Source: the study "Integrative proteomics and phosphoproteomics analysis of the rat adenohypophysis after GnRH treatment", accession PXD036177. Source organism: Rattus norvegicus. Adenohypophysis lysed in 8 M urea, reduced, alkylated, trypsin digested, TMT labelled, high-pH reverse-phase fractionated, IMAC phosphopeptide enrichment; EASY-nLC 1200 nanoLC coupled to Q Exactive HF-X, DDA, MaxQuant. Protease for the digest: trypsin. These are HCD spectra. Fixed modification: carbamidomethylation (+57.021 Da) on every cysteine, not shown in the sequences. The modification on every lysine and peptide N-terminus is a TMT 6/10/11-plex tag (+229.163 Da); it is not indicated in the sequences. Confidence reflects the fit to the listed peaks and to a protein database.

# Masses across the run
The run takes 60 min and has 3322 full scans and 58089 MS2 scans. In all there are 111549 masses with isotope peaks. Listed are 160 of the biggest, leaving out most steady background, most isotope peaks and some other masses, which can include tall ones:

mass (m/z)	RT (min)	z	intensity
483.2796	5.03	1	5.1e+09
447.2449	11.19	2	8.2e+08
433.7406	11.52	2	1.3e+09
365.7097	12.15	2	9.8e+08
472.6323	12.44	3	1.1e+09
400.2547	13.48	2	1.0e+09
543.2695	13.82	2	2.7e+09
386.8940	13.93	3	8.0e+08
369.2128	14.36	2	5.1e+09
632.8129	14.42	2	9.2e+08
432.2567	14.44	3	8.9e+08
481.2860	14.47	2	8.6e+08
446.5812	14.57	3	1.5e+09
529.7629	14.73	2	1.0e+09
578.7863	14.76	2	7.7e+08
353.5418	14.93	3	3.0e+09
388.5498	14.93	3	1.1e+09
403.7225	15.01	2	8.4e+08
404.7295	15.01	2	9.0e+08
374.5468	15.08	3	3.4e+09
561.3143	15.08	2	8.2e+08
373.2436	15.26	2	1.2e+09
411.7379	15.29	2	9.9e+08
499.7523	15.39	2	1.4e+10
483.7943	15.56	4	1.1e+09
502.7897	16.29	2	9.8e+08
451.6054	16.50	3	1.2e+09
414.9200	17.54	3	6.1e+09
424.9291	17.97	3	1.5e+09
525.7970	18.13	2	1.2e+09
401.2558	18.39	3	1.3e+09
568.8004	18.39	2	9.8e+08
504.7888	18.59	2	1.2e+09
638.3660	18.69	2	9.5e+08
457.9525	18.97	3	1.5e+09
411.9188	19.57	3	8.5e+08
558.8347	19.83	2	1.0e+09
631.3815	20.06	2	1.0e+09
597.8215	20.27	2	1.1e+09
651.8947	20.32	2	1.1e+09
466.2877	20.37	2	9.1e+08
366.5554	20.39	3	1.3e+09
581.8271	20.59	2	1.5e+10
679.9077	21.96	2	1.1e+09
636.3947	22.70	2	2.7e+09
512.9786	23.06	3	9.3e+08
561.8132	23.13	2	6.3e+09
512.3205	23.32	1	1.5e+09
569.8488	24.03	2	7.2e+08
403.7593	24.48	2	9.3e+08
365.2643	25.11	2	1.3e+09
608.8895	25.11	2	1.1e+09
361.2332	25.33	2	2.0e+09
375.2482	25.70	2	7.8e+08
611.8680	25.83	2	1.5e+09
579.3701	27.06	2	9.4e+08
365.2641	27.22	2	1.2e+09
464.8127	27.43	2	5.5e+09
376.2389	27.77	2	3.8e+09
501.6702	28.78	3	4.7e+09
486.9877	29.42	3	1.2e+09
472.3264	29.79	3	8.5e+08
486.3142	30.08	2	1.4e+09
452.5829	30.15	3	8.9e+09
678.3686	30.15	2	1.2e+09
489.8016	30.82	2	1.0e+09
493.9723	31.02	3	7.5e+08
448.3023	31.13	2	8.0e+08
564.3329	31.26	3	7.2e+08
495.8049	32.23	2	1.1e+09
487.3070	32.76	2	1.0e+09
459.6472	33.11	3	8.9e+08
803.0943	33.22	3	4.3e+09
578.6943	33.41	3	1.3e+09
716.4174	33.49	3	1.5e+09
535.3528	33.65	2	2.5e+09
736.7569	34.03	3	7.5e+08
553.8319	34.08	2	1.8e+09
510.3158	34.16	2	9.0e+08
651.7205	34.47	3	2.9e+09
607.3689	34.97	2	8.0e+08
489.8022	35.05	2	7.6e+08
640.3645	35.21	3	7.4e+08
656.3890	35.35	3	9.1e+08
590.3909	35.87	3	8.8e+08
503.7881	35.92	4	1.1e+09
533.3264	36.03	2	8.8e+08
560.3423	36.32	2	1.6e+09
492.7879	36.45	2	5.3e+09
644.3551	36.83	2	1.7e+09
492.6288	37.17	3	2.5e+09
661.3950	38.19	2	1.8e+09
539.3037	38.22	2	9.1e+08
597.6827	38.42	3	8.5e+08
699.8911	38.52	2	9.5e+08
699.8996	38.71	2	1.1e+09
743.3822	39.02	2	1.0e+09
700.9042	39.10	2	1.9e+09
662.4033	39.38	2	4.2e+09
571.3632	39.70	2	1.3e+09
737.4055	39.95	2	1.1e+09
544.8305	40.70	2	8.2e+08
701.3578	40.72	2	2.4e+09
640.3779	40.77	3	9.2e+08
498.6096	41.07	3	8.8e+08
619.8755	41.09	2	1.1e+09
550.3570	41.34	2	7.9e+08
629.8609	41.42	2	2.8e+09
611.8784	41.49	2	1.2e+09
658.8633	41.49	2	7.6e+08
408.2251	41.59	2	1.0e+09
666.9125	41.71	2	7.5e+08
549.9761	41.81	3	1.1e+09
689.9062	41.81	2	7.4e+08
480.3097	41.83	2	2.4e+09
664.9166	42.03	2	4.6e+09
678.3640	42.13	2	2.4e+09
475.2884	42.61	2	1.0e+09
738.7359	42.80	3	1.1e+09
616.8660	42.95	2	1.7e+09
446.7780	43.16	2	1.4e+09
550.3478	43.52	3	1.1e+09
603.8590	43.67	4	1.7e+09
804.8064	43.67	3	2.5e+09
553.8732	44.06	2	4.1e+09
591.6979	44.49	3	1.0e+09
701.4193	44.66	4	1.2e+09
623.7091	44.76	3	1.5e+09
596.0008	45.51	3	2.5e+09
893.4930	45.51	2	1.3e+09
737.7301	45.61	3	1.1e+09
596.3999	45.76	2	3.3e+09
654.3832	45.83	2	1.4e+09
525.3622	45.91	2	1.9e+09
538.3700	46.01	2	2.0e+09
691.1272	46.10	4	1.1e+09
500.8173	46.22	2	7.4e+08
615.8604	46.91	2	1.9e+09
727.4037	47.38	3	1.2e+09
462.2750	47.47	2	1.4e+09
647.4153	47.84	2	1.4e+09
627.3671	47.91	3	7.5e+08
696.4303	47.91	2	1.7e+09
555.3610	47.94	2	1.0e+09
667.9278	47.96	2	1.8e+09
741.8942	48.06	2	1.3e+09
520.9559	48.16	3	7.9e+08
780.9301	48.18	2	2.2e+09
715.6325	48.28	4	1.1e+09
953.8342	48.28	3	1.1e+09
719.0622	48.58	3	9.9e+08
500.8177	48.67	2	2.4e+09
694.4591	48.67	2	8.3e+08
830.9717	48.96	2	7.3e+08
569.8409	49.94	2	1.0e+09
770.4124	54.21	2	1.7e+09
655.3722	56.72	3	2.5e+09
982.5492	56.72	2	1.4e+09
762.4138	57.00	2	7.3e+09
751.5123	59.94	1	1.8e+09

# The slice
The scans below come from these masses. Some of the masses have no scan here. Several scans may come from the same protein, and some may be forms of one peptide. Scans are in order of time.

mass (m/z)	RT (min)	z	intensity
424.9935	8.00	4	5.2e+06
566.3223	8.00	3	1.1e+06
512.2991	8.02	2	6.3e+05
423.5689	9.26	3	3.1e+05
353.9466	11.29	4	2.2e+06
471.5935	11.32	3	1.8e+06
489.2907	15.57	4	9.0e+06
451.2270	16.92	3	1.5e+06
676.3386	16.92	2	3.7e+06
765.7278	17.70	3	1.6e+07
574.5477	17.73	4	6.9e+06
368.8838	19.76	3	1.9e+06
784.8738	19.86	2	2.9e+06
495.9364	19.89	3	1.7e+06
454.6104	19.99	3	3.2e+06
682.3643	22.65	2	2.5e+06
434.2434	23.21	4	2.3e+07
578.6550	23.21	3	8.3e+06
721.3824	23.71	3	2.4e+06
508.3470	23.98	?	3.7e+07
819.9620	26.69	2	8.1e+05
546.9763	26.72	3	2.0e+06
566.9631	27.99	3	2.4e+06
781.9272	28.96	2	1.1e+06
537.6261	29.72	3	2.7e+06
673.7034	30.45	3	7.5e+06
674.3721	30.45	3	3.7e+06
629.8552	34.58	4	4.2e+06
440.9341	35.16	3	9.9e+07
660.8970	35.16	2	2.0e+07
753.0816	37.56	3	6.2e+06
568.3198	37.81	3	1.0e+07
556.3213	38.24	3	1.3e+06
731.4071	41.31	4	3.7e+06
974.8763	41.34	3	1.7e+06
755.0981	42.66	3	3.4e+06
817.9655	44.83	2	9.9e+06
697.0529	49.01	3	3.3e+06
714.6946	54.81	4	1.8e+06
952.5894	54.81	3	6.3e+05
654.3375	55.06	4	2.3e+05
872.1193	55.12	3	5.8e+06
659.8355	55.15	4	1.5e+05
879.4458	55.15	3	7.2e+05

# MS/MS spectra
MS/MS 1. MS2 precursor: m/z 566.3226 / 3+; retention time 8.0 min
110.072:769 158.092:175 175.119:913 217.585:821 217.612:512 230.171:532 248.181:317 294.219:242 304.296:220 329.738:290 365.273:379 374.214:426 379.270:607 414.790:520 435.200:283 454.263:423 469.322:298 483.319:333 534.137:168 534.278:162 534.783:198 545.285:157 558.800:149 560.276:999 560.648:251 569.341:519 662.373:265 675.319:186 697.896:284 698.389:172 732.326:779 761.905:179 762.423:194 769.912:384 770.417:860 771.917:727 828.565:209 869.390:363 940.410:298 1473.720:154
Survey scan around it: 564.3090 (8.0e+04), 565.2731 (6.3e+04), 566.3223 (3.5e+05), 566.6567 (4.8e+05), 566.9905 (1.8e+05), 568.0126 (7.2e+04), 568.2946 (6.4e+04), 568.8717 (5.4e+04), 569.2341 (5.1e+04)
Likeliest peptide: KAVAHGDGEAQR
Reliability: very strong
Protein: Fatty acid synthase (Fasn, P12785)
Ion assignments: y1 = 175.119, y3 = 374.214, y5 = 560.276, y7 = 732.326, y8 = 869.390, y8²⁺ = 435.200, y9 = 940.410, b1²⁺ = 294.219, b2²⁺ = 329.738, b3²⁺ = 379.270, b4 = 828.565, b4²⁺ = 414.790, b5²⁺ = 483.319, b7²⁺ = 569.341, b9²⁺ = 662.373, b10²⁺ = 697.896, y1-NH3 = 158.092, parent-NH3³⁺ = 560.648, Imm-H = 110.072, intact tag = 230.171

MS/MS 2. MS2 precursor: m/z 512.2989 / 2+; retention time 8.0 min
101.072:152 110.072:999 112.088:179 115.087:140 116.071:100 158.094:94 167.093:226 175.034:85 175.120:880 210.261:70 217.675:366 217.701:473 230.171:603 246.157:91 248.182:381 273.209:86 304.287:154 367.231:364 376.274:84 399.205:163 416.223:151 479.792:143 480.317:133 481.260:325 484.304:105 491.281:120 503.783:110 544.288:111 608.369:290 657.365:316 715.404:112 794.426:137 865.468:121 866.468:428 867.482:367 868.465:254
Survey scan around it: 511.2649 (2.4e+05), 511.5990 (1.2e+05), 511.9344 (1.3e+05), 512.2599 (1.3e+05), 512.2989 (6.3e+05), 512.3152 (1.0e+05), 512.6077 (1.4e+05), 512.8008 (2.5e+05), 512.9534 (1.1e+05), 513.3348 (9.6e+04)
Likeliest peptide: HLQPSGR
Reliability: strong
Protein: S-adenosylmethionine synthase isoform type-2 (Mat2a, P18298) (or a close relative)
Ion assignments: y1 = 175.120, y4 = 416.223, y5 = 544.288, y6 = 657.365, b1 = 367.231, b2 = 480.317, b3 = 608.369, y1-NH3 = 158.094, y4-NH3 = 399.205, parent-NH3²⁺ = 503.783, Imm-Q = 101.072, Imm-H = 110.072, Imm-R-NH3 = 112.088, intact tag = 230.171

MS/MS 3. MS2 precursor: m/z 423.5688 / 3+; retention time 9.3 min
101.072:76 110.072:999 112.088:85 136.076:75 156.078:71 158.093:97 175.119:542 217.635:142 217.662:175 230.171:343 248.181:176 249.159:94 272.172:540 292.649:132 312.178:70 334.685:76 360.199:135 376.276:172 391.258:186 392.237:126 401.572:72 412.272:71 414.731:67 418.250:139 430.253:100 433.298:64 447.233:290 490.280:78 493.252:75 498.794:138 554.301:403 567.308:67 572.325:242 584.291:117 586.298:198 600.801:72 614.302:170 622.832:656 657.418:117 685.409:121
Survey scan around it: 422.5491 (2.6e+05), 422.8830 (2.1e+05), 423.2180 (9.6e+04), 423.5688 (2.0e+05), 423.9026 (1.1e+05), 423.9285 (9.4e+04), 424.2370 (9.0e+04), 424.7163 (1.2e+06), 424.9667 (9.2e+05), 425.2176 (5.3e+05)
Likeliest peptide: STPGLHSGQR
Reliability: very strong
Protein: Nesprin-2 (Syne2, A0A8I5ZNW6)
Ion assignments: y1 = 175.119, y3 = 360.199, y4 = 447.233, y5 = 584.291, y5²⁺ = 292.649, b2 = 418.250, b4 = 572.325, b5 = 685.409, y1-NH3 = 158.093, a5 = 657.418, Imm-Q = 101.072, Imm-H = 110.072, Imm-R-NH3 = 112.088, intact tag = 230.171

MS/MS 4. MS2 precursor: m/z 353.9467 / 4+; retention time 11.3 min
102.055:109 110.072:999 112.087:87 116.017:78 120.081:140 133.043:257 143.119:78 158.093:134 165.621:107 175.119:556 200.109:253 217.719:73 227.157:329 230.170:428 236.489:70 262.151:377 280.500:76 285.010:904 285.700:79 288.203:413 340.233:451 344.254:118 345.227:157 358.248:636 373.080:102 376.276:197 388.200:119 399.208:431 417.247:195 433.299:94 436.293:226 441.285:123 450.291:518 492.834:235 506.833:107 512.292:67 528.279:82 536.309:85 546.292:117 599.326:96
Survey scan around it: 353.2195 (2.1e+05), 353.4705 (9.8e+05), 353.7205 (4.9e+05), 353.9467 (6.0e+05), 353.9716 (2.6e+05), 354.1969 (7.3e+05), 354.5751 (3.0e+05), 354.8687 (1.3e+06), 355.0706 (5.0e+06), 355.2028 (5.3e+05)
Likeliest peptide: RLAHCEELR
Reliability: very strong
Protein: Eukaryotic translation initiation factor 5B (Eif5b, B2GUV7)
Ion assignments: y1 = 175.119, y2 = 288.203, y3 = 417.247, y4 = 546.292, b3²⁺ = 285.700, b4³⁺ = 236.489, y1-NH3 = 158.093, y4-H2O = 528.279, b4-H2O²⁺ = 345.227, Imm-E = 102.055, Imm-H = 110.072, Imm-R-NH3 = 112.087, Imm-C(cam) = 133.043, intact tag = 230.170

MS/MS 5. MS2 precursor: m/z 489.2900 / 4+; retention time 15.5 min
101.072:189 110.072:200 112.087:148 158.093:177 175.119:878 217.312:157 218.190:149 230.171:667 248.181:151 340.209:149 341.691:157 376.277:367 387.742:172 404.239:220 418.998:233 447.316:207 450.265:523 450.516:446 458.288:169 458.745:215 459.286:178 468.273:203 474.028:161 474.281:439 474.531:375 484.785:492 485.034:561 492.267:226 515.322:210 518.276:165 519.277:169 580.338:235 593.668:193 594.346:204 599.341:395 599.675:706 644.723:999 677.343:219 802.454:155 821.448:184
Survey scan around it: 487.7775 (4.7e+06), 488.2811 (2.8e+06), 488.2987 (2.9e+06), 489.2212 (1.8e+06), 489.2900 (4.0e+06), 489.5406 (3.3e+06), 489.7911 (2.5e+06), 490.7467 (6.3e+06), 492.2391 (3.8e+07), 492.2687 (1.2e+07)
Likeliest peptide: no reliable match

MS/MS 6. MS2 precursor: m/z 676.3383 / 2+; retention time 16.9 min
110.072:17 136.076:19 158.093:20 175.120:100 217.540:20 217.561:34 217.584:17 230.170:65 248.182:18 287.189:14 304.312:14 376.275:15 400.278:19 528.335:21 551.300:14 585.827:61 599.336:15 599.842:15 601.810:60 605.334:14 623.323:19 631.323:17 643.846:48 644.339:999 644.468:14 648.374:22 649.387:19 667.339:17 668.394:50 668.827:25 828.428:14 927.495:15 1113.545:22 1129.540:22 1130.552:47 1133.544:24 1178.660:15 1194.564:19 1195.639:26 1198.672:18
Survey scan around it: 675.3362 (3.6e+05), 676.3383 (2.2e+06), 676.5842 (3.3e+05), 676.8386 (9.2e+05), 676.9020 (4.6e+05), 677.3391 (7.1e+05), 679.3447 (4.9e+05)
Likeliest peptide: GLQGM[+15.9949]CVGER
Reliability: strong
Protein: peptidylprolyl isomerase (Fkbp10, Q5U2V1)
Ion assignments: y1 = 175.120, b1 = 287.189, b2 = 400.278, b3 = 528.335, y1-NH3 = 158.093, b5-CH4SO = 668.394, b6-CH4SO = 828.428, b7-CH4SO = 927.495, parent-CH4SO²⁺ = 644.339, parent-H2O²⁺ = 667.339, intact tag = 230.170

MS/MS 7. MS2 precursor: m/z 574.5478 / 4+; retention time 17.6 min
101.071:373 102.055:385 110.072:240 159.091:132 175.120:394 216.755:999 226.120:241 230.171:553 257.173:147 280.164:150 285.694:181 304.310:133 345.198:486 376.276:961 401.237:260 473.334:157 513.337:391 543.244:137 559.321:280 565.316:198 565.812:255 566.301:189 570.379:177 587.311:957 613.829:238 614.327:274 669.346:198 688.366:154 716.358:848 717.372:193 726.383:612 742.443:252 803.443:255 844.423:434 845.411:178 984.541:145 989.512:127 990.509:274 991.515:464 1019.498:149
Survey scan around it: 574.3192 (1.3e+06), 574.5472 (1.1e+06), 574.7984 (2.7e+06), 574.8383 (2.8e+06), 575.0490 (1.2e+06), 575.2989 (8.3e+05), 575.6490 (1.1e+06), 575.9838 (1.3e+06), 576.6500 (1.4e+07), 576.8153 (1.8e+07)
Likeliest peptide: GNWEQPQNQNQTQHK
Reliability: very strong
Protein: Ubiquitin associated protein 2-like (Ubap2l, A0A8I5ZUK2)
Ion assignments: y1 = 376.276, y2 = 513.337, y2²⁺ = 257.173, y4 = 742.443, y6 = 984.541, y8²⁺ = 613.829, y10²⁺ = 726.383, b2 = 401.237, b3 = 587.311, b4 = 716.358, b5 = 844.423, y9-NH3²⁺ = 669.346, y10-H2O²⁺ = 717.372, a3 = 559.321, a4 = 688.366, int(QP) = 226.120, Imm-Q = 101.071, Imm-E = 102.055, Imm-H = 110.072, Imm-W = 159.091, intact tag = 230.171, y8²⁺ M+1 = 614.327

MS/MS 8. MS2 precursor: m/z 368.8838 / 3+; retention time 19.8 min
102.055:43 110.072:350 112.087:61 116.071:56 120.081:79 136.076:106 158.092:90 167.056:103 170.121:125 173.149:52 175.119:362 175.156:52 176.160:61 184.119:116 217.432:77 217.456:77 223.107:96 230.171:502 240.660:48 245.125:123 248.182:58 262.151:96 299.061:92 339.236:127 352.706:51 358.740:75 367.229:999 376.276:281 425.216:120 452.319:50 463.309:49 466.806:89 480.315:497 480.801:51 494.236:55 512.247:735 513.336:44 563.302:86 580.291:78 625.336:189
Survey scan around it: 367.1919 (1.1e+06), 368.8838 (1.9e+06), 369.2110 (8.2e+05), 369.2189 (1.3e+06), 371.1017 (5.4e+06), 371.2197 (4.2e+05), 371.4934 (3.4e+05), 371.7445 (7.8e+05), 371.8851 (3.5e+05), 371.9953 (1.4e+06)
Likeliest peptide: HLLSYSR
Reliability: very strong
Protein: Nesprin-2 (Syne2, A0A8I5ZNW6)
Ion assignments: y1 = 175.119, y2 = 262.151, y3 = 425.216, y4 = 512.247, y5 = 625.336, b1 = 367.229, b1²⁺ = 184.119, b2 = 480.315, b2²⁺ = 240.660, y1-NH3 = 158.092, y2-NH3 = 245.125, y4-H2O = 494.236, a1 = 339.236, a2 = 452.319, Imm-H = 110.072, Imm-R-NH3 = 112.087, Imm-Y = 136.076, intact tag = 230.171

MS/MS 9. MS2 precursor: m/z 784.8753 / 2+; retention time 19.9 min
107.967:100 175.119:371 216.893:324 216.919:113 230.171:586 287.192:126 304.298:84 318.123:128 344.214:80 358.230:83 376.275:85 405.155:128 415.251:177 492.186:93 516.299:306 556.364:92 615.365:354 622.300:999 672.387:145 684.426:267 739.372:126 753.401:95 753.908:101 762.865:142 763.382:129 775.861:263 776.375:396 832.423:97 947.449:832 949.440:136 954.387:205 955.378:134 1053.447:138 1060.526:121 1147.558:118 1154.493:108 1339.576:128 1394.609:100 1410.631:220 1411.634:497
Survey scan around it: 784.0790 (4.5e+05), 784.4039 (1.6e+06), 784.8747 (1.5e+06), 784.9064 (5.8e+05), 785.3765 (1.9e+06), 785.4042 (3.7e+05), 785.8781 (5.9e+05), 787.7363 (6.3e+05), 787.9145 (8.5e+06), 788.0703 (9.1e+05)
Likeliest peptide: GGATVGCDLSSCR
Reliability: very strong
Protein: Histone-lysine N-methyltransferase SETDB2 (Setdb2, M0R6H5)
Ion assignments: y1 = 175.119, y5 = 622.300, y8 = 954.387, y9 = 1053.447, y10 = 1154.493, b1 = 287.192, b2 = 344.214, b3 = 415.251, b4 = 516.299, b5 = 615.365, b6 = 672.387, b7 = 832.423, b8 = 947.449, b9 = 1060.526, b10 = 1147.558, b12 = 1394.609, y2-NH3 = 318.123, y3-NH3 = 405.155, y4-NH3 = 492.186, parent-H2O²⁺ = 775.861, intact tag = 230.171

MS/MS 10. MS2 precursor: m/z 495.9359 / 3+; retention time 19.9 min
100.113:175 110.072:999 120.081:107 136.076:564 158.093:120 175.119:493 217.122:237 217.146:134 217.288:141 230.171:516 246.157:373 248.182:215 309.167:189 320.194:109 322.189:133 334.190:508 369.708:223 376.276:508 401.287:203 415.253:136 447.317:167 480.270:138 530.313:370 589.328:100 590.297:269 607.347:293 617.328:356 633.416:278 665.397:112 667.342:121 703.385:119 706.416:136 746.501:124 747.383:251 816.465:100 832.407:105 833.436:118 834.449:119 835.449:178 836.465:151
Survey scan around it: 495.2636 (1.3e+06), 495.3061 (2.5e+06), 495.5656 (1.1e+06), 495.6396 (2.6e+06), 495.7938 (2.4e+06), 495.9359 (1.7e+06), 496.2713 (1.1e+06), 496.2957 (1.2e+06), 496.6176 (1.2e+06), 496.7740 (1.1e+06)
Likeliest peptide: SYHYVCAK
Reliability: very strong
Protein: Histone-lysine N-methyltransferase SETDB2 (Setdb2, M0R6H5)
Ion assignments: y1 = 376.276, y2 = 447.317, y3 = 607.347, y4 = 706.416, b2 = 480.270, b3 = 617.328, b3²⁺ = 309.167, a3 = 589.328, Imm-H = 110.072, Imm-Y = 136.076, intact tag = 230.171

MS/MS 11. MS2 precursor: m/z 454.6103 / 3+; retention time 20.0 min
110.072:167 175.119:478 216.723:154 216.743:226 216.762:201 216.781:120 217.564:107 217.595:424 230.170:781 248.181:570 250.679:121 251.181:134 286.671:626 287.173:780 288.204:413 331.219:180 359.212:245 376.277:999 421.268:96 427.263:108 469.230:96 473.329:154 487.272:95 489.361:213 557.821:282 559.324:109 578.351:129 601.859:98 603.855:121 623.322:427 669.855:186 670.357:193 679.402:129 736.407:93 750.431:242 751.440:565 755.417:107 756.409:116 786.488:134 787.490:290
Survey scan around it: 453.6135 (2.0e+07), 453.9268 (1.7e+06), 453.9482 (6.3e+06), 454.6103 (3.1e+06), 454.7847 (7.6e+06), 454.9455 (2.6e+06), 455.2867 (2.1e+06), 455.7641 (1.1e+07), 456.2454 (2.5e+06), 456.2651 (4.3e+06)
Likeliest peptide: not identified

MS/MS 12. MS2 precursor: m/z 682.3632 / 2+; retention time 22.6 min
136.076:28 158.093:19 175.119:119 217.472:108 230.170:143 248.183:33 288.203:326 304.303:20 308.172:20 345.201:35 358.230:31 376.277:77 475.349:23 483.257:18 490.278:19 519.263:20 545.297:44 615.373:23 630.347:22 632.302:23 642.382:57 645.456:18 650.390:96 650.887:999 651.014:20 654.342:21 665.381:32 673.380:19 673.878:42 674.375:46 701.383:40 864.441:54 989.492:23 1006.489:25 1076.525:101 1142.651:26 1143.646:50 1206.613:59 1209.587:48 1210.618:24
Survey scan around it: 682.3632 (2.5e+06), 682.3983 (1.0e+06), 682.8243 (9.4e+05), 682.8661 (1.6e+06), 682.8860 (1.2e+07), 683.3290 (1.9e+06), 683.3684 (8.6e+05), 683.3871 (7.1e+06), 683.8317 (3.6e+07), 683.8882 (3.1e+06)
Likeliest peptide: QSANAYPDLR
Reliability: very strong
Protein: Vitamin K-dependent protein S (Pros1, P53813)
Ion assignments: y1 = 175.119, y2 = 288.203, y9 = 1006.489, b1 = 358.230, b4 = 630.347, b5 = 701.383, b6 = 864.441, b8 = 1076.525, y1-NH3 = 158.093, y4-NH3 = 483.257, a5 = 673.380, Imm-Y = 136.076, intact tag = 230.170

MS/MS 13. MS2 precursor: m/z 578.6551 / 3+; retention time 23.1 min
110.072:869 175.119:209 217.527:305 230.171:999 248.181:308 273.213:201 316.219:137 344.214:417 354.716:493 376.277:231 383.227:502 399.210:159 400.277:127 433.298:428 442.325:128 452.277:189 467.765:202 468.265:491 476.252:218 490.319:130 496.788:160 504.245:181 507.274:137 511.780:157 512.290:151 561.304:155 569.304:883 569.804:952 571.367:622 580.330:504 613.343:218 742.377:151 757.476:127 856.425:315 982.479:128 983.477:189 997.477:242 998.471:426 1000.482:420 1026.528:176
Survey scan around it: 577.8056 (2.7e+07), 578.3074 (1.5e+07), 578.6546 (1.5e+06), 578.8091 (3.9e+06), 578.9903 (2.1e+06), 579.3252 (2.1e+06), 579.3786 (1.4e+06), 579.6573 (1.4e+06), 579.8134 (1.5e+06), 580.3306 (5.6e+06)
Likeliest peptide: LVEHGLNETIHSR
Reliability: very strong
Protein: Nuclear pore complex protein Nup54 (Nup54, P70582)
Ion assignments: y1 = 175.119, y3 = 399.210, y4 = 512.290, y5 = 613.343, y6 = 742.377, y7 = 856.425, y9 = 1026.528, b2 = 442.325, b3 = 571.367, b4²⁺ = 354.716, b5²⁺ = 383.227, b7²⁺ = 496.788, b8²⁺ = 561.304, y8-H2O²⁺ = 476.252, Imm-H = 110.072, intact tag = 230.171

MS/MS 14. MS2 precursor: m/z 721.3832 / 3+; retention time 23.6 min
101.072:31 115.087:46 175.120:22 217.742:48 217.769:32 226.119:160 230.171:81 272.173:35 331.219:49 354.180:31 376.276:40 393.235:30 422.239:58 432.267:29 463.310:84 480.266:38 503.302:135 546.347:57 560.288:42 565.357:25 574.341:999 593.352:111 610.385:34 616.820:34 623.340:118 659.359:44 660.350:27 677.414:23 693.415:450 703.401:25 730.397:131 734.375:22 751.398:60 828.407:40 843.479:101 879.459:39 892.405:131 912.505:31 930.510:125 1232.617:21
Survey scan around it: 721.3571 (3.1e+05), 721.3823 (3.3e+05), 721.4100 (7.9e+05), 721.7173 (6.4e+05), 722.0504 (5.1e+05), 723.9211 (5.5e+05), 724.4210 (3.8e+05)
Likeliest peptide: SQDVAISPQQQQCSK
Reliability: very strong
Protein: Enhancer of mRNA-decapping protein 3 (Edc3, F1M7Z1)
Ion assignments: y1 = 376.276, y2 = 463.310, y3 = 623.340, y4 = 751.398, y5 = 879.459, y8 = 1232.617, y8²⁺ = 616.820, b3 = 560.288, b4 = 659.359, b5 = 730.397, b6 = 843.479, b7 = 930.510, y4-NH3 = 734.375, b7-H2O = 912.505, int(PQQ) = 354.180, Imm-Q = 101.072, intact tag = 230.171

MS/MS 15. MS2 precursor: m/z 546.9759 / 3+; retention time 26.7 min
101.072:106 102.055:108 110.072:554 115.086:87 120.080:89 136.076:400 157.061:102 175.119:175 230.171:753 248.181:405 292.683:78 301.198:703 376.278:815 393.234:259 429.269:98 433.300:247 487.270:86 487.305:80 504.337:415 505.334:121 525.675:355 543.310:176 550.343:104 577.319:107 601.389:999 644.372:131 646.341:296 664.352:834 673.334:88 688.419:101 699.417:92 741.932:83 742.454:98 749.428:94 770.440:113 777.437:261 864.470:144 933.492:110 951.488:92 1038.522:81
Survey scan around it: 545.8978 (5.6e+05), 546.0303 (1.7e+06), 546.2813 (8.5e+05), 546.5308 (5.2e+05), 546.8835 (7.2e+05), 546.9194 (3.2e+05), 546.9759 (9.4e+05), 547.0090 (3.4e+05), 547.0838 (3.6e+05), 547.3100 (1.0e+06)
Likeliest peptide: YPSSISSSPQK
Reliability: very strong
Protein: Ubiquitin associated protein 2-like (Ubap2l, A0A8I5ZUK2)
Ion assignments: y1 = 376.278, y2 = 504.337, y3 = 601.389, y3²⁺ = 301.198, y4 = 688.419, b1 = 393.234, b3 = 577.319, b4 = 664.352, b5 = 777.437, b6 = 864.470, b8 = 1038.522, y2-NH3 = 487.305, y3-NH3²⁺ = 292.683, b4-H2O = 646.341, b7-H2O = 933.492, Imm-Q = 101.072, Imm-Y = 136.076, intact tag = 230.171

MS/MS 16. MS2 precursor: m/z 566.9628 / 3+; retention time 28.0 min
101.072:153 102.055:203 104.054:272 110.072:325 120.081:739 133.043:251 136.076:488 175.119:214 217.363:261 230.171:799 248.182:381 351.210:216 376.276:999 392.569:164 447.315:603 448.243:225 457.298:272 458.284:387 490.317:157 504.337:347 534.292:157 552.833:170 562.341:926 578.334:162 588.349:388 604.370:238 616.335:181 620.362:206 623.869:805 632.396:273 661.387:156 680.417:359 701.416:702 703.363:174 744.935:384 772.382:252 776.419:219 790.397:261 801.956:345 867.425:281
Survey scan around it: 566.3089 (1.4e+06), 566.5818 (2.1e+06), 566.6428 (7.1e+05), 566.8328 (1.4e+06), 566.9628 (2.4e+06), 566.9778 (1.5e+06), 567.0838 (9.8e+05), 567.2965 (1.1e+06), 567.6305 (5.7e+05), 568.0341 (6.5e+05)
Likeliest peptide: AVGYSCMPNNK
Reliability: very strong
Protein: Nuclear pore complex protein Nup54 (Nup54, P70582)
Ion assignments: y1 = 376.276, y2 = 490.317, y4 = 701.416, y4²⁺ = 351.210, b3 = 457.298, b4 = 620.362, b6 = 867.425, Imm-M = 104.054, Imm-C(cam) = 133.043, Imm-Y = 136.076, intact tag = 230.171

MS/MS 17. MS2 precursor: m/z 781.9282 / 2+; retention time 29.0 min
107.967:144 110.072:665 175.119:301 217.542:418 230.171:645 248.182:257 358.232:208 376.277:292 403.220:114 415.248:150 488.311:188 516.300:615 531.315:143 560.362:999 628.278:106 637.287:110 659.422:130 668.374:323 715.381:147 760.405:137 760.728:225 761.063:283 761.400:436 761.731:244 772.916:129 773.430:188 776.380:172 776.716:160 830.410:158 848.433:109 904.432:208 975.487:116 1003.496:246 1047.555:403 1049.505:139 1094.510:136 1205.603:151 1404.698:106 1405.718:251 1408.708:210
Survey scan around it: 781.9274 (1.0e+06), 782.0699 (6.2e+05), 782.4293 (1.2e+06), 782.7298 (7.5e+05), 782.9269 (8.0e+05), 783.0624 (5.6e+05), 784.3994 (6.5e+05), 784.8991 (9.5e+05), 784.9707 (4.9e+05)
Likeliest peptide: QGTPMCVPSK
Reliability: very strong
Protein: Eukaryotic translation initiation factor 5B (Eif5b, B2GUV7)
Ion assignments: y1 = 376.277, y3 = 560.362, y4 = 659.422, y7 = 1047.555, y9 = 1205.603, b1 = 358.232, b2 = 415.248, b3 = 516.300, b6 = 904.432, b7 = 1003.496, a3 = 488.311, parent-H2O²⁺ = 772.916, intact tag = 230.171

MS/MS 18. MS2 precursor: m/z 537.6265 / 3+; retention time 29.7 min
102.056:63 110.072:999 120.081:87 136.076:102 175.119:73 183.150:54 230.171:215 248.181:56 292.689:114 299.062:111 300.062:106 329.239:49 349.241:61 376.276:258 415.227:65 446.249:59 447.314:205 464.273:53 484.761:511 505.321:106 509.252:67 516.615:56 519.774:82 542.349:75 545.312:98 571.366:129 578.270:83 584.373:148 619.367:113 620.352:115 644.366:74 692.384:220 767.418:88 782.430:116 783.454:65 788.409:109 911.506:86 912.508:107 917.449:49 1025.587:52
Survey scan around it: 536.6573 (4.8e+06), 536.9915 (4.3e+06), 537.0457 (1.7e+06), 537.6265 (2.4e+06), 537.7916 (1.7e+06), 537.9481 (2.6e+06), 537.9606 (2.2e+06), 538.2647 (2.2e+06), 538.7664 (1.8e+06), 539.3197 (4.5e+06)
Likeliest peptide: TDVFHYNEK
Reliability: very strong
Protein: Histone-lysine N-methyltransferase SETDB2 (Setdb2, M0R6H5)
Ion assignments: y1 = 376.276, y2 = 505.321, y3 = 619.367, y4 = 782.430, b2 = 446.249, b3 = 545.312, b4 = 692.384, b5²⁺ = 415.227, Imm-E = 102.056, Imm-H = 110.072, Imm-F = 120.081, Imm-Y = 136.076, intact tag = 230.171

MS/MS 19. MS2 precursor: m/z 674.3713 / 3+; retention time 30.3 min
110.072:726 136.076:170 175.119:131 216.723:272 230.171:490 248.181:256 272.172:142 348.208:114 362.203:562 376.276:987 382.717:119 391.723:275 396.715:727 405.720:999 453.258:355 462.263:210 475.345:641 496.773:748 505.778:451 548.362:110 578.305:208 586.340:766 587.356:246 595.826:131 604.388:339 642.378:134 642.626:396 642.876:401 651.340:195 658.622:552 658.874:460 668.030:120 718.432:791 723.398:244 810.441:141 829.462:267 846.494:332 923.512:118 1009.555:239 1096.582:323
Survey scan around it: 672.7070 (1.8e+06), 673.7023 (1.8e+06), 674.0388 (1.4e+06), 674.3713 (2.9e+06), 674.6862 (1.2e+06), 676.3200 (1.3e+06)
Likeliest peptide: AGLDHSLSYQNEVK selected as M+2
Reliability: very strong
Protein: Nesprin-2 (Syne2, A0A8I5ZNW6)
Ion assignments: y1 = 376.276, y2 = 475.345, y3 = 604.388, y4 = 718.432, y5 = 846.494, y6 = 1009.555, y7 = 1096.582, b4 = 586.340, b5 = 723.398, b5²⁺ = 362.203, b6²⁺ = 405.720, b7 = 923.512, b7²⁺ = 462.263, b8²⁺ = 505.778, b10²⁺ = 651.340, y3-NH3 = 587.356, y5-NH3 = 829.462, b6-H2O²⁺ = 396.715, b7-H2O²⁺ = 453.258, b8-H2O²⁺ = 496.773, b9-H2O²⁺ = 578.305, parent-NH3³⁺ = 668.030, Imm-H = 110.072, Imm-Y = 136.076, intact tag = 230.171

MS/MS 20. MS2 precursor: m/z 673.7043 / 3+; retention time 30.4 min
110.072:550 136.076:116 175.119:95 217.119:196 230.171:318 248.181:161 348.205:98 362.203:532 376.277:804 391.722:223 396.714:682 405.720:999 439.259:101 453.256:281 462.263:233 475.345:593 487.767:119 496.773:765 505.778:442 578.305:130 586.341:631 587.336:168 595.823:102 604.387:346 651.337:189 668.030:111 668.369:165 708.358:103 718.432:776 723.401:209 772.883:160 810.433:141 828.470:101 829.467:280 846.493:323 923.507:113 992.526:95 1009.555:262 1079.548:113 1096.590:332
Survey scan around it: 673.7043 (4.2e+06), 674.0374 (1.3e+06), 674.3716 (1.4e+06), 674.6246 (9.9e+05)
Likeliest peptide: AGLDHSLSYQNEVK
Reliability: very strong
Protein: Nesprin-2 (Syne2, A0A8I5ZNW6)
Ion assignments: y1 = 376.277, y2 = 475.345, y3 = 604.387, y4 = 718.432, y5 = 846.493, y6 = 1009.555, y7 = 1096.590, b4 = 586.341, b5 = 723.401, b5²⁺ = 362.203, b6 = 810.433, b6²⁺ = 405.720, b7²⁺ = 462.263, b8²⁺ = 505.778, b10²⁺ = 651.337, b11²⁺ = 708.358, b12²⁺ = 772.883, y5-NH3 = 829.467, b6-H2O²⁺ = 396.714, b7-H2O²⁺ = 453.256, b8-H2O²⁺ = 496.773, b9-H2O²⁺ = 578.305, parent-NH3³⁺ = 668.030, Imm-H = 110.072, Imm-Y = 136.076, intact tag = 230.171, parent-NH3³⁺ M+1 = 668.369

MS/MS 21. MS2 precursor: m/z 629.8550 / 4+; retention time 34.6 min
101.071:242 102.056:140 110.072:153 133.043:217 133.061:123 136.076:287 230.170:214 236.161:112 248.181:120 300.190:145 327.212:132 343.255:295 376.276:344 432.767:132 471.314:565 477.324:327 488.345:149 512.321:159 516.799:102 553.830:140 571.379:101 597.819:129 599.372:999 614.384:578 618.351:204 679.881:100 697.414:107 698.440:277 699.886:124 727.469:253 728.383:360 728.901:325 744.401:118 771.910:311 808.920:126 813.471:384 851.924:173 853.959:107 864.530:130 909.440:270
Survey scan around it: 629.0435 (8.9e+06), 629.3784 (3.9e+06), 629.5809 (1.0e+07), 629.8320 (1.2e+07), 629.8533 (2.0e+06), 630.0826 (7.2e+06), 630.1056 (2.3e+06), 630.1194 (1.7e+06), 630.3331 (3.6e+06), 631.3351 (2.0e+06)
Likeliest peptide: KDHAIPQVDEDLGTYK
Reliability: weak
Protein: Histone-lysine N-methyltransferase SETDB2 (Setdb2, M0R6H5), if the peptide is right
Ion assignments: y1 = 376.276, y4 = 697.414, b5²⁺ = 512.321, b11²⁺ = 853.959, Imm-Q = 101.071, Imm-E = 102.056, Imm-H = 110.072, Imm-Y = 136.076, intact tag = 230.170

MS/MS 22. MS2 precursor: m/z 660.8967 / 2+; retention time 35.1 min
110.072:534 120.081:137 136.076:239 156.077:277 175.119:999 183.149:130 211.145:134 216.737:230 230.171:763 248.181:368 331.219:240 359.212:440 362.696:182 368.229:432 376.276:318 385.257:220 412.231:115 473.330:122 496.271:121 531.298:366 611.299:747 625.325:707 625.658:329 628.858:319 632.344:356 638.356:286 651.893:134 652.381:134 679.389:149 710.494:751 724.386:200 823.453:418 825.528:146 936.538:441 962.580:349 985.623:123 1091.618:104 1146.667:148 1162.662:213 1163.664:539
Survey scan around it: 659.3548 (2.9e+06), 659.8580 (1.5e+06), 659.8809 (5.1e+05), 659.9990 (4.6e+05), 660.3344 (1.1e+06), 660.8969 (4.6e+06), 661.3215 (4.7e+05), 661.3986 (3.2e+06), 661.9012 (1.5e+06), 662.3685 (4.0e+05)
Likeliest peptide: EHDLVLPIR
Reliability: very strong
Protein: Fatty acid synthase (Fasn, P12785)
Ion assignments: y1 = 175.119, y3 = 385.257, y6 = 710.494, y7 = 825.528, y8 = 962.580, b1 = 359.212, b2 = 496.271, b3 = 611.299, b4 = 724.386, b4²⁺ = 362.696, b5 = 823.453, b5²⁺ = 412.231, b6 = 936.538, b8 = 1146.667, y3-NH3 = 368.229, a1 = 331.219, parent-H2O²⁺ = 651.893, parent-NH3²⁺ = 652.381, int(LP-CO) = 183.149, int(LP) = 211.145, Imm-H = 110.072, intact tag = 230.171

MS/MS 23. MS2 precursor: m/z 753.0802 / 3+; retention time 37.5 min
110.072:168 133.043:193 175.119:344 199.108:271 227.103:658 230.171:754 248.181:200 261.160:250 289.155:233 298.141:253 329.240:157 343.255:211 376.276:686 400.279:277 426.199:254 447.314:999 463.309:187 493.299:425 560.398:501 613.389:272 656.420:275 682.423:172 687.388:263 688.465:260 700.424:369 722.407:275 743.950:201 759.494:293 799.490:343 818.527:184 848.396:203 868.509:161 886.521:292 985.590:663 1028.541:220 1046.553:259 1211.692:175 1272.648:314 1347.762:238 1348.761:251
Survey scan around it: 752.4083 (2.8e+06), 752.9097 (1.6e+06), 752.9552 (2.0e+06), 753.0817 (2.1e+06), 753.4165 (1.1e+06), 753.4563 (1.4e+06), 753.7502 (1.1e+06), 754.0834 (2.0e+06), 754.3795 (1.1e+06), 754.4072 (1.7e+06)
Likeliest peptide: QLAASVSCPEPEAQIAK
Reliability: strong
Protein: Nesprin-2 (Syne2, A0A8I5ZNW6)
Ion assignments: y1 = 376.276, y2 = 447.314, y3 = 560.398, y5 = 759.494, y7 = 985.590, y7²⁺ = 493.299, y9 = 1211.692, b4 = 613.389, b5 = 700.424, b6 = 799.490, b7 = 886.521, b8 = 1046.553, b10 = 1272.648, b7-H2O = 868.509, b8-H2O = 1028.541, int(PE-CO) = 199.108, int(PE) = 227.103, int(PEA) = 298.141, int(PEAQ) = 426.199, Imm-C(cam) = 133.043, intact tag = 230.171

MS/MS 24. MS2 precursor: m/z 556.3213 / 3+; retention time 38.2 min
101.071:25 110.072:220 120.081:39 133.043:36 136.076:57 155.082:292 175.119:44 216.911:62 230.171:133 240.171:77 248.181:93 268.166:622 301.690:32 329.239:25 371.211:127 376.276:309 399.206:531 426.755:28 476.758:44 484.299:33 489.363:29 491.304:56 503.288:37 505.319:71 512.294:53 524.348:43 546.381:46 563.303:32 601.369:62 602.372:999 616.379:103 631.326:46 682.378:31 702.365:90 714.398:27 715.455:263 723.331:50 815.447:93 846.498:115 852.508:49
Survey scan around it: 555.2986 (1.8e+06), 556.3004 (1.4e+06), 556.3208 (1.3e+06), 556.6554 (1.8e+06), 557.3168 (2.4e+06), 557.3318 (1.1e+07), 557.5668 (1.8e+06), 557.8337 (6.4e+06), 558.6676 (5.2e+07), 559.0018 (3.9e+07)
Likeliest peptide: GSEQALHVLLNTR
Reliability: very strong
Protein: Nesprin-2 (Syne2, A0A8I5ZNW6)
Ion assignments: y1 = 175.119, y4 = 503.288, y5 = 616.379, y6 = 715.455, y7 = 852.508, y7²⁺ = 426.755, b4 = 631.326, b5 = 702.365, b6 = 815.447, b7²⁺ = 476.758, y12-NH3²⁺ = 682.378, Imm-Q = 101.071, Imm-H = 110.072, intact tag = 230.171

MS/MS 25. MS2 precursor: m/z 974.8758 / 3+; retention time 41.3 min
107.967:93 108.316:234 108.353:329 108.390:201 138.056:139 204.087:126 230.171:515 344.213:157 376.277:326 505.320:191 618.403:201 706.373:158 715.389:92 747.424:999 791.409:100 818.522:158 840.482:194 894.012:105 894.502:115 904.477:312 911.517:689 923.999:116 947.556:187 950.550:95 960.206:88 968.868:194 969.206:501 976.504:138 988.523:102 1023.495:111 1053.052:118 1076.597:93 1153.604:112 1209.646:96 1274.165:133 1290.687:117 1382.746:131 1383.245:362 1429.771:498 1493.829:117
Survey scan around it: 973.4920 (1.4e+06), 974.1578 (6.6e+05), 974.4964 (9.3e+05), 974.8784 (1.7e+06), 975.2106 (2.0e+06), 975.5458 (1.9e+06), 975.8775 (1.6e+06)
Likeliest peptide: NFSQTSELKPQQEESILEK
Reliability: very strong
Protein: Nesprin-2 (Syne2, A0A8I5ZNW6)
Ion assignments: y1 = 376.277, y2 = 505.320, y3 = 618.403, y5 = 818.522, y6 = 947.556, y7 = 1076.597, y10 = 1429.771, y10²⁺ = 715.389, y11²⁺ = 894.012, y12²⁺ = 950.550, b1 = 344.213, b4 = 706.373, b7 = 1023.495, b9 = 1493.829, b9²⁺ = 747.424, b12²⁺ = 923.999, b13²⁺ = 988.523, b14²⁺ = 1053.052, b17²⁺ = 1209.646, b18²⁺ = 1274.165, parent-H2O³⁺ = 968.868, parent-NH3³⁺ = 969.206, intact tag = 230.171

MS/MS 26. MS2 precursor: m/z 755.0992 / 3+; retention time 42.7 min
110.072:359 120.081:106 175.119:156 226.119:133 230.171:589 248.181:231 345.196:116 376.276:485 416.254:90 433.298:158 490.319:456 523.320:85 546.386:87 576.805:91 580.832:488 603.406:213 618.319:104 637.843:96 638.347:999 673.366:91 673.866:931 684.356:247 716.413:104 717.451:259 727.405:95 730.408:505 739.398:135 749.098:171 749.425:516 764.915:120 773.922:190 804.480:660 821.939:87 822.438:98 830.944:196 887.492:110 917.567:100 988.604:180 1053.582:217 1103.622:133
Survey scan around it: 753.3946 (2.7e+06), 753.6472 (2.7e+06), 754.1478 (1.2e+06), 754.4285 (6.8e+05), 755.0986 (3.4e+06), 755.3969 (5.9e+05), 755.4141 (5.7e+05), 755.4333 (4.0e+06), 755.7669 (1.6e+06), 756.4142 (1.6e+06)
Likeliest peptide: DKETLDDAISNLNK
Reliability: very strong
Protein: Nesprin-2 (Syne2, A0A8I5ZNW6)
Ion assignments: y1 = 376.276, y2 = 490.319, y3 = 603.406, y4 = 717.451, y5 = 804.480, y6 = 917.567, y7 = 988.604, y8 = 1103.622, b1 = 345.196, b3²⁺ = 416.254, b5²⁺ = 523.320, b6²⁺ = 580.832, b7²⁺ = 638.347, b8²⁺ = 673.866, b9²⁺ = 730.408, b10²⁺ = 773.922, b11²⁺ = 830.944, b12²⁺ = 887.492, b10-H2O²⁺ = 764.915, b11-H2O²⁺ = 821.939, b11-NH3²⁺ = 822.438, parent-H2O³⁺ = 749.098, parent-NH3³⁺ = 749.425, intact tag = 230.171

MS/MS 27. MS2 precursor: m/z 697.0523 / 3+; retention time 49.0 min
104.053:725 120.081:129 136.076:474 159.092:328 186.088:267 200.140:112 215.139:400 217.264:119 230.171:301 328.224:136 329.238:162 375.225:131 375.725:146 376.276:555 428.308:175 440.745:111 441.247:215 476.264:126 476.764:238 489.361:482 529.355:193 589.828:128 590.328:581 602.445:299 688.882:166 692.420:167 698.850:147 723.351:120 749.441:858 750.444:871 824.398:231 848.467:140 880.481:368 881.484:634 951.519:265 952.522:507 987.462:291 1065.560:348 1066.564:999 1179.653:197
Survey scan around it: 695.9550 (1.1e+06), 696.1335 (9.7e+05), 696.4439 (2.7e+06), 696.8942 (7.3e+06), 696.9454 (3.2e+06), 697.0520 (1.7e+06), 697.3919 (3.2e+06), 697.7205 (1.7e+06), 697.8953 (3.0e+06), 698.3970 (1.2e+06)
Likeliest peptide: GGTYDTYIGSGWLIK
Reliability: strong
Protein: peptidylprolyl isomerase (Fkbp10, Q5U2V1)
Ion assignments: y1 = 376.276, y2 = 489.361, y3 = 602.445, b5 = 723.351, b6 = 824.398, b7 = 987.462, Imm-Y = 136.076, Imm-W = 159.092, intact tag = 230.171

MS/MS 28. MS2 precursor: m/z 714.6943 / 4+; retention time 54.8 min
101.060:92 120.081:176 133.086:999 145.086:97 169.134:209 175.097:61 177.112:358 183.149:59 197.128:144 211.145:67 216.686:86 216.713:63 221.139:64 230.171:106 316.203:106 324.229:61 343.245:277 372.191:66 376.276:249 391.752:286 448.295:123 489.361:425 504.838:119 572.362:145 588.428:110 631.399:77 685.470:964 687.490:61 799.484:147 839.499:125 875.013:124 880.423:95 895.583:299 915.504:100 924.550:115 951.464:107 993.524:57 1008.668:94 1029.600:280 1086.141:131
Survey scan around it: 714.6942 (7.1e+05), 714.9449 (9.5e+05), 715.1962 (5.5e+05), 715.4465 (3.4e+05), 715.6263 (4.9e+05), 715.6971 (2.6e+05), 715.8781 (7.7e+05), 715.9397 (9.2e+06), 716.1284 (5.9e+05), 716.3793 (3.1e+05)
Likeliest peptide: TLAGLPLLVAYKDDEIPVLK
Reliability: very strong
Protein: Eukaryotic translation initiation factor 5B (Eif5b, B2GUV7)
Ion assignments: y1 = 376.276, y2 = 489.361, y3 = 588.428, y4²⁺ = 343.245, y10²⁺ = 839.499, y11²⁺ = 875.013, y12²⁺ = 924.550, b4 = 572.362, b7 = 895.583, b8 = 1008.668, b15²⁺ = 1029.600, b16²⁺ = 1086.141, int(PV-CO) = 169.134, int(LP-CO) = 183.149, int(PV) = 197.128, int(LP) = 211.145, int(LPL) = 324.229, intact tag = 230.171

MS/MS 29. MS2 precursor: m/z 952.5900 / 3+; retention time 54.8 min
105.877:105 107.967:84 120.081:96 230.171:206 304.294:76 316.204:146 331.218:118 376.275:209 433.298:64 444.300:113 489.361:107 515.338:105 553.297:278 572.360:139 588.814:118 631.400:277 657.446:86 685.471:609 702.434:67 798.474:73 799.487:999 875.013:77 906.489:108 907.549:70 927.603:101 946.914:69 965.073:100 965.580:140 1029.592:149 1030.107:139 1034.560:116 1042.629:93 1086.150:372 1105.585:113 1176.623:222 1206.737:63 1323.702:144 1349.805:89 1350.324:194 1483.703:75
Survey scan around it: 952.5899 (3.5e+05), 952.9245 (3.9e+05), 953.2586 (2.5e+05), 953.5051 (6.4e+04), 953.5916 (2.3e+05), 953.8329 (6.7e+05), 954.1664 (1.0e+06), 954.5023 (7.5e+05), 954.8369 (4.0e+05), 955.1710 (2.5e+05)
Same neutral mass as scan 28, at another charge and at about the same time. Shared peaks include scan 28's b4, b15²⁺, b16²⁺, y1, y2 and y11²⁺.
Likeliest peptide: TLAGLPLLVAYKDDEIPVLK
Reliability: very strong
Protein: Eukaryotic translation initiation factor 5B (Eif5b, B2GUV7)
Ion assignments: y1 = 376.275, y2 = 489.361, y4 = 685.471, y6 = 927.603, y7 = 1042.629, y11²⁺ = 875.013, y18²⁺ = 1206.737, b1 = 331.218, b2 = 444.300, b3 = 515.338, b4 = 572.360, b13²⁺ = 907.549, b14²⁺ = 965.073, b15²⁺ = 1029.592, b16²⁺ = 1086.150, parent-NH3³⁺ = 946.914, intact tag = 230.171, b14²⁺ M+1 = 965.580

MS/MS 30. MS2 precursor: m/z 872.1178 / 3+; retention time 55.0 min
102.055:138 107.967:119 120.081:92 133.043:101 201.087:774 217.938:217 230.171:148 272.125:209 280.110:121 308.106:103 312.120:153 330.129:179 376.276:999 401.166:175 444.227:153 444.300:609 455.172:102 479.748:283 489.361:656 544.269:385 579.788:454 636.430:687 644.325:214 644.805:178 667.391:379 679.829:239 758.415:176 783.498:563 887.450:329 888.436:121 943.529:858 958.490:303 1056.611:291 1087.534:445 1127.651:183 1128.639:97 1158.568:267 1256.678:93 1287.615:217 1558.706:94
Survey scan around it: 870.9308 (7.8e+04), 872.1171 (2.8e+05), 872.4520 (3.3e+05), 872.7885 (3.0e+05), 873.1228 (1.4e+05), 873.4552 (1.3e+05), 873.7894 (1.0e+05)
Likeliest peptide: LTPGCEAEAEAEAICFFIK
Reliability: very strong
Protein: Fatty acid synthase (Fasn, P12785)
Ion assignments: y1 = 376.276, y2 = 489.361, y3 = 636.430, y4 = 783.498, y5 = 943.529, y6 = 1056.611, y7 = 1127.651, b2 = 444.300, b5 = 758.415, b6 = 887.450, b7 = 958.490, b8 = 1087.534, b9 = 1158.568, b10 = 1287.615, int(EA) = 201.087, int(AEA) = 272.125, int(CF-CO) = 280.110, int(CF) = 308.106, int(EAE-H2O) = 312.120, int(EAE) = 330.129, int(EAEA) = 401.166, int(CFF) = 455.172, Imm-E = 102.055, Imm-F = 120.081, Imm-C(cam) = 133.043, intact tag = 230.171

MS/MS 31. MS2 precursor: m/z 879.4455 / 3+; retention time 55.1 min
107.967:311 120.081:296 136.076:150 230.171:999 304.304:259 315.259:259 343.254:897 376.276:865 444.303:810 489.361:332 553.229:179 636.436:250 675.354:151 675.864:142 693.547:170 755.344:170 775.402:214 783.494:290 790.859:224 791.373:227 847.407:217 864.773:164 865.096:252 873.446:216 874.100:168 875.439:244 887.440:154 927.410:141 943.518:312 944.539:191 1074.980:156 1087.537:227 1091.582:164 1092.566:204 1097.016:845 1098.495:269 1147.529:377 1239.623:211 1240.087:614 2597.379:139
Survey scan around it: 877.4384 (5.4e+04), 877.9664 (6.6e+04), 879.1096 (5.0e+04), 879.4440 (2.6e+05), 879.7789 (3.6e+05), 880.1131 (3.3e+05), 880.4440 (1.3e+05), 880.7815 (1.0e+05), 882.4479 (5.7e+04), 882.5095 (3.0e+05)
Against scan 30, the neutral mass is about 21.98 Da heavier. The peaks in common include scan 30's b2, b6, b8, y1, y2, y3, y4 and y5.
Likeliest peptide: LTPGCEAEAEAEAICFFIK with a sodium ion in place of a proton (+21.982 Da); the site is not settled
Reliability: strong
Protein: Fatty acid synthase (Fasn, P12785)
Ion assignments: y1 = 376.276, y2 = 489.361, y3 = 636.436, y4 = 783.494, y5 = 943.518, y9²⁺ = 675.354, y11²⁺ = 775.402, y13²⁺ = 875.439, y17²⁺ = 1097.016, y18²⁺ = 1147.529, b1 = 343.254, b2 = 444.303, b6 = 887.440, b8 = 1087.537, a1 = 315.259, parent-H2O³⁺ = 873.446, Imm-F = 120.081, intact tag = 230.171

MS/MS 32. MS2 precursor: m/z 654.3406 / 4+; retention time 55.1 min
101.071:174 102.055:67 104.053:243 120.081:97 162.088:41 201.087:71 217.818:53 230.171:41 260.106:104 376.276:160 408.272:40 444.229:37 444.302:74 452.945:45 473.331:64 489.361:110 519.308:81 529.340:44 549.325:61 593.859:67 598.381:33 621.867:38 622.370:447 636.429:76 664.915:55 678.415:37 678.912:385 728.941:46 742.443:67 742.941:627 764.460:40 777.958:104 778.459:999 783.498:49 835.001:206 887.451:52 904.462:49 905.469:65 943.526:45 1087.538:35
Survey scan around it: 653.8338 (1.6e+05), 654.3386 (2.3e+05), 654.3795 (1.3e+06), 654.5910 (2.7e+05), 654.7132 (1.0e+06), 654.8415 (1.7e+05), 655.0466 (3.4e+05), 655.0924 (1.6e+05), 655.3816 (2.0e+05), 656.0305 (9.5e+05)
Same neutral mass as scan 30, at another charge and at about the same time. Recurring here: that scan's b2, b6, b8, y1, y2, y3, y4 and y5.
Likeliest peptide: LTPGCEAEAEAEAICFFIK
Reliability: strong
Protein: Fatty acid synthase (Fasn, P12785)
Ion assignments: y1 = 376.276, y2 = 489.361, y3 = 636.429, y4 = 783.498, y5 = 943.526, b2 = 444.302, b4 = 598.381, b6 = 887.451, b8 = 1087.538, Imm-E = 102.055, Imm-F = 120.081, intact tag = 230.171

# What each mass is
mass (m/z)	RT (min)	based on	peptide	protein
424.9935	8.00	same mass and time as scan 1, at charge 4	KAVAHGDGEAQR	Fasn
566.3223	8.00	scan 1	KAVAHGDGEAQR	Fasn
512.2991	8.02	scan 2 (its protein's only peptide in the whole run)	HLQPSGR	Mat2a (or a close relative) (rests on one peptide)
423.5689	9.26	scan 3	STPGLHSGQR	Syne2
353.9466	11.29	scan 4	RLAHCEELR	Eif5b
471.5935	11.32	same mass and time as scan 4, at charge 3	RLAHCEELR	Eif5b
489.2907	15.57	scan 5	unknown	-
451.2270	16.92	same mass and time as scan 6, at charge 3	GLQGM[+15.9949]CVGER	Fkbp10
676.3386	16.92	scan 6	GLQGM[+15.9949]CVGER	Fkbp10
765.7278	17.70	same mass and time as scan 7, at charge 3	GNWEQPQNQNQTQHK	Ubap2l
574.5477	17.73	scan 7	GNWEQPQNQNQTQHK	Ubap2l
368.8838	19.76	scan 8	HLLSYSR	Syne2
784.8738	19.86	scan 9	GGATVGCDLSSCR	Setdb2
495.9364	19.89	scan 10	SYHYVCAK	Setdb2
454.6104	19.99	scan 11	unknown	-
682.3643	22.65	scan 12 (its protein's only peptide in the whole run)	QSANAYPDLR	Pros1 (rests on one peptide)
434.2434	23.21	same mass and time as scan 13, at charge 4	LVEHGLNETIHSR	Nup54
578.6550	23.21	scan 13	LVEHGLNETIHSR	Nup54
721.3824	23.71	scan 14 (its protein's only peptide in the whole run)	SQDVAISPQQQQCSK	Edc3 (rests on one peptide)
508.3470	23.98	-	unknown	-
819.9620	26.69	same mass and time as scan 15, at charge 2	YPSSISSSPQK	Ubap2l
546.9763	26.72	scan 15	YPSSISSSPQK	Ubap2l
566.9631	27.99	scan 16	AVGYSCMPNNK	Nup54
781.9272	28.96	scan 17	QGTPMCVPSK	Eif5b
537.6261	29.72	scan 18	TDVFHYNEK	Setdb2
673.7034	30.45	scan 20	AGLDHSLSYQNEVK	Syne2
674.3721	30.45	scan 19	AGLDHSLSYQNEVK selected as M+2	Syne2
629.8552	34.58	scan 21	KDHAIPQVDEDLGTYK (uncertain)	Setdb2, if the peptide is right
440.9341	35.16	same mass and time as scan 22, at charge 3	EHDLVLPIR	Fasn
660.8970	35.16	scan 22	EHDLVLPIR	Fasn
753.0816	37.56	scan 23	QLAASVSCPEPEAQIAK	Syne2
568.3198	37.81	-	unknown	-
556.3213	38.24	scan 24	GSEQALHVLLNTR	Syne2
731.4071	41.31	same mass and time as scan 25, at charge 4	NFSQTSELKPQQEESILEK	Syne2
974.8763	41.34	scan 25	NFSQTSELKPQQEESILEK	Syne2
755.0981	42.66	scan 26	DKETLDDAISNLNK	Syne2
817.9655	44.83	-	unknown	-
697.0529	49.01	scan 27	GGTYDTYIGSGWLIK	Fkbp10
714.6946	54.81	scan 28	TLAGLPLLVAYKDDEIPVLK	Eif5b
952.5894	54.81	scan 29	TLAGLPLLVAYKDDEIPVLK	Eif5b
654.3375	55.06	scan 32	LTPGCEAEAEAEAICFFIK	Fasn
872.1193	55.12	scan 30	LTPGCEAEAEAEAICFFIK	Fasn
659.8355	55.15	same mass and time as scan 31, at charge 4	LTPGCEAEAEAEAICFFIK and a sodium ion in place of a proton (+21.982 Da), position not fixed by the fragments	Fasn
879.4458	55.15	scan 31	LTPGCEAEAEAEAICFFIK plus a sodium ion in place of a proton (+21.982 Da), site not determined	Fasn

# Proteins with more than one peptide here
- Scans 1, 22, 30, 31 and 32: 3 peptides of Fatty acid synthase (Fasn, P12785). These scans cover residues 2109-2120, 2164-2172 and 2349-2367 of its 2505 residues.
- Scans 3, 8, 19, 20, 23, 24, 25 and 26: 7 peptides of Nesprin-2 (Syne2, A0A8I5ZNW6). These scans cover residues 1093-1111, 1209-1221, 2701-2714, 4628-4641, 4902-4918, 4943-4949 and 5461-5470 of its 6900 residues.
- Scans 4, 17, 28 and 29: 3 peptides of Eukaryotic translation initiation factor 5B (Eif5b, B2GUV7). These scans cover residues 845-853, 937-956 and 1117-1126 of its 1216 residues.
- Scans 6 and 27: 2 peptides of peptidylprolyl isomerase (Fkbp10, Q5U2V1). These scans cover residues 203-217 and 447-456 of its 587 residues.
- Scans 7 and 15: 2 peptides of Ubiquitin associated protein 2-like (Ubap2l, A0A8I5ZUK2). These scans cover residues 12-26 and 638-648 of its 1123 residues.
- Scans 9, 10 and 18: 3 peptides of Histone-lysine N-methyltransferase SETDB2 (Setdb2, M0R6H5). These scans cover residues 474-482, 996-1008 and 1010-1017 of its 1213 residues. Scan 21 may belong here too.
- Scans 13 and 16: 2 peptides of Nuclear pore complex protein Nup54 (Nup54, P70582). These scans cover residues 178-188 and 493-505 of its 510 residues.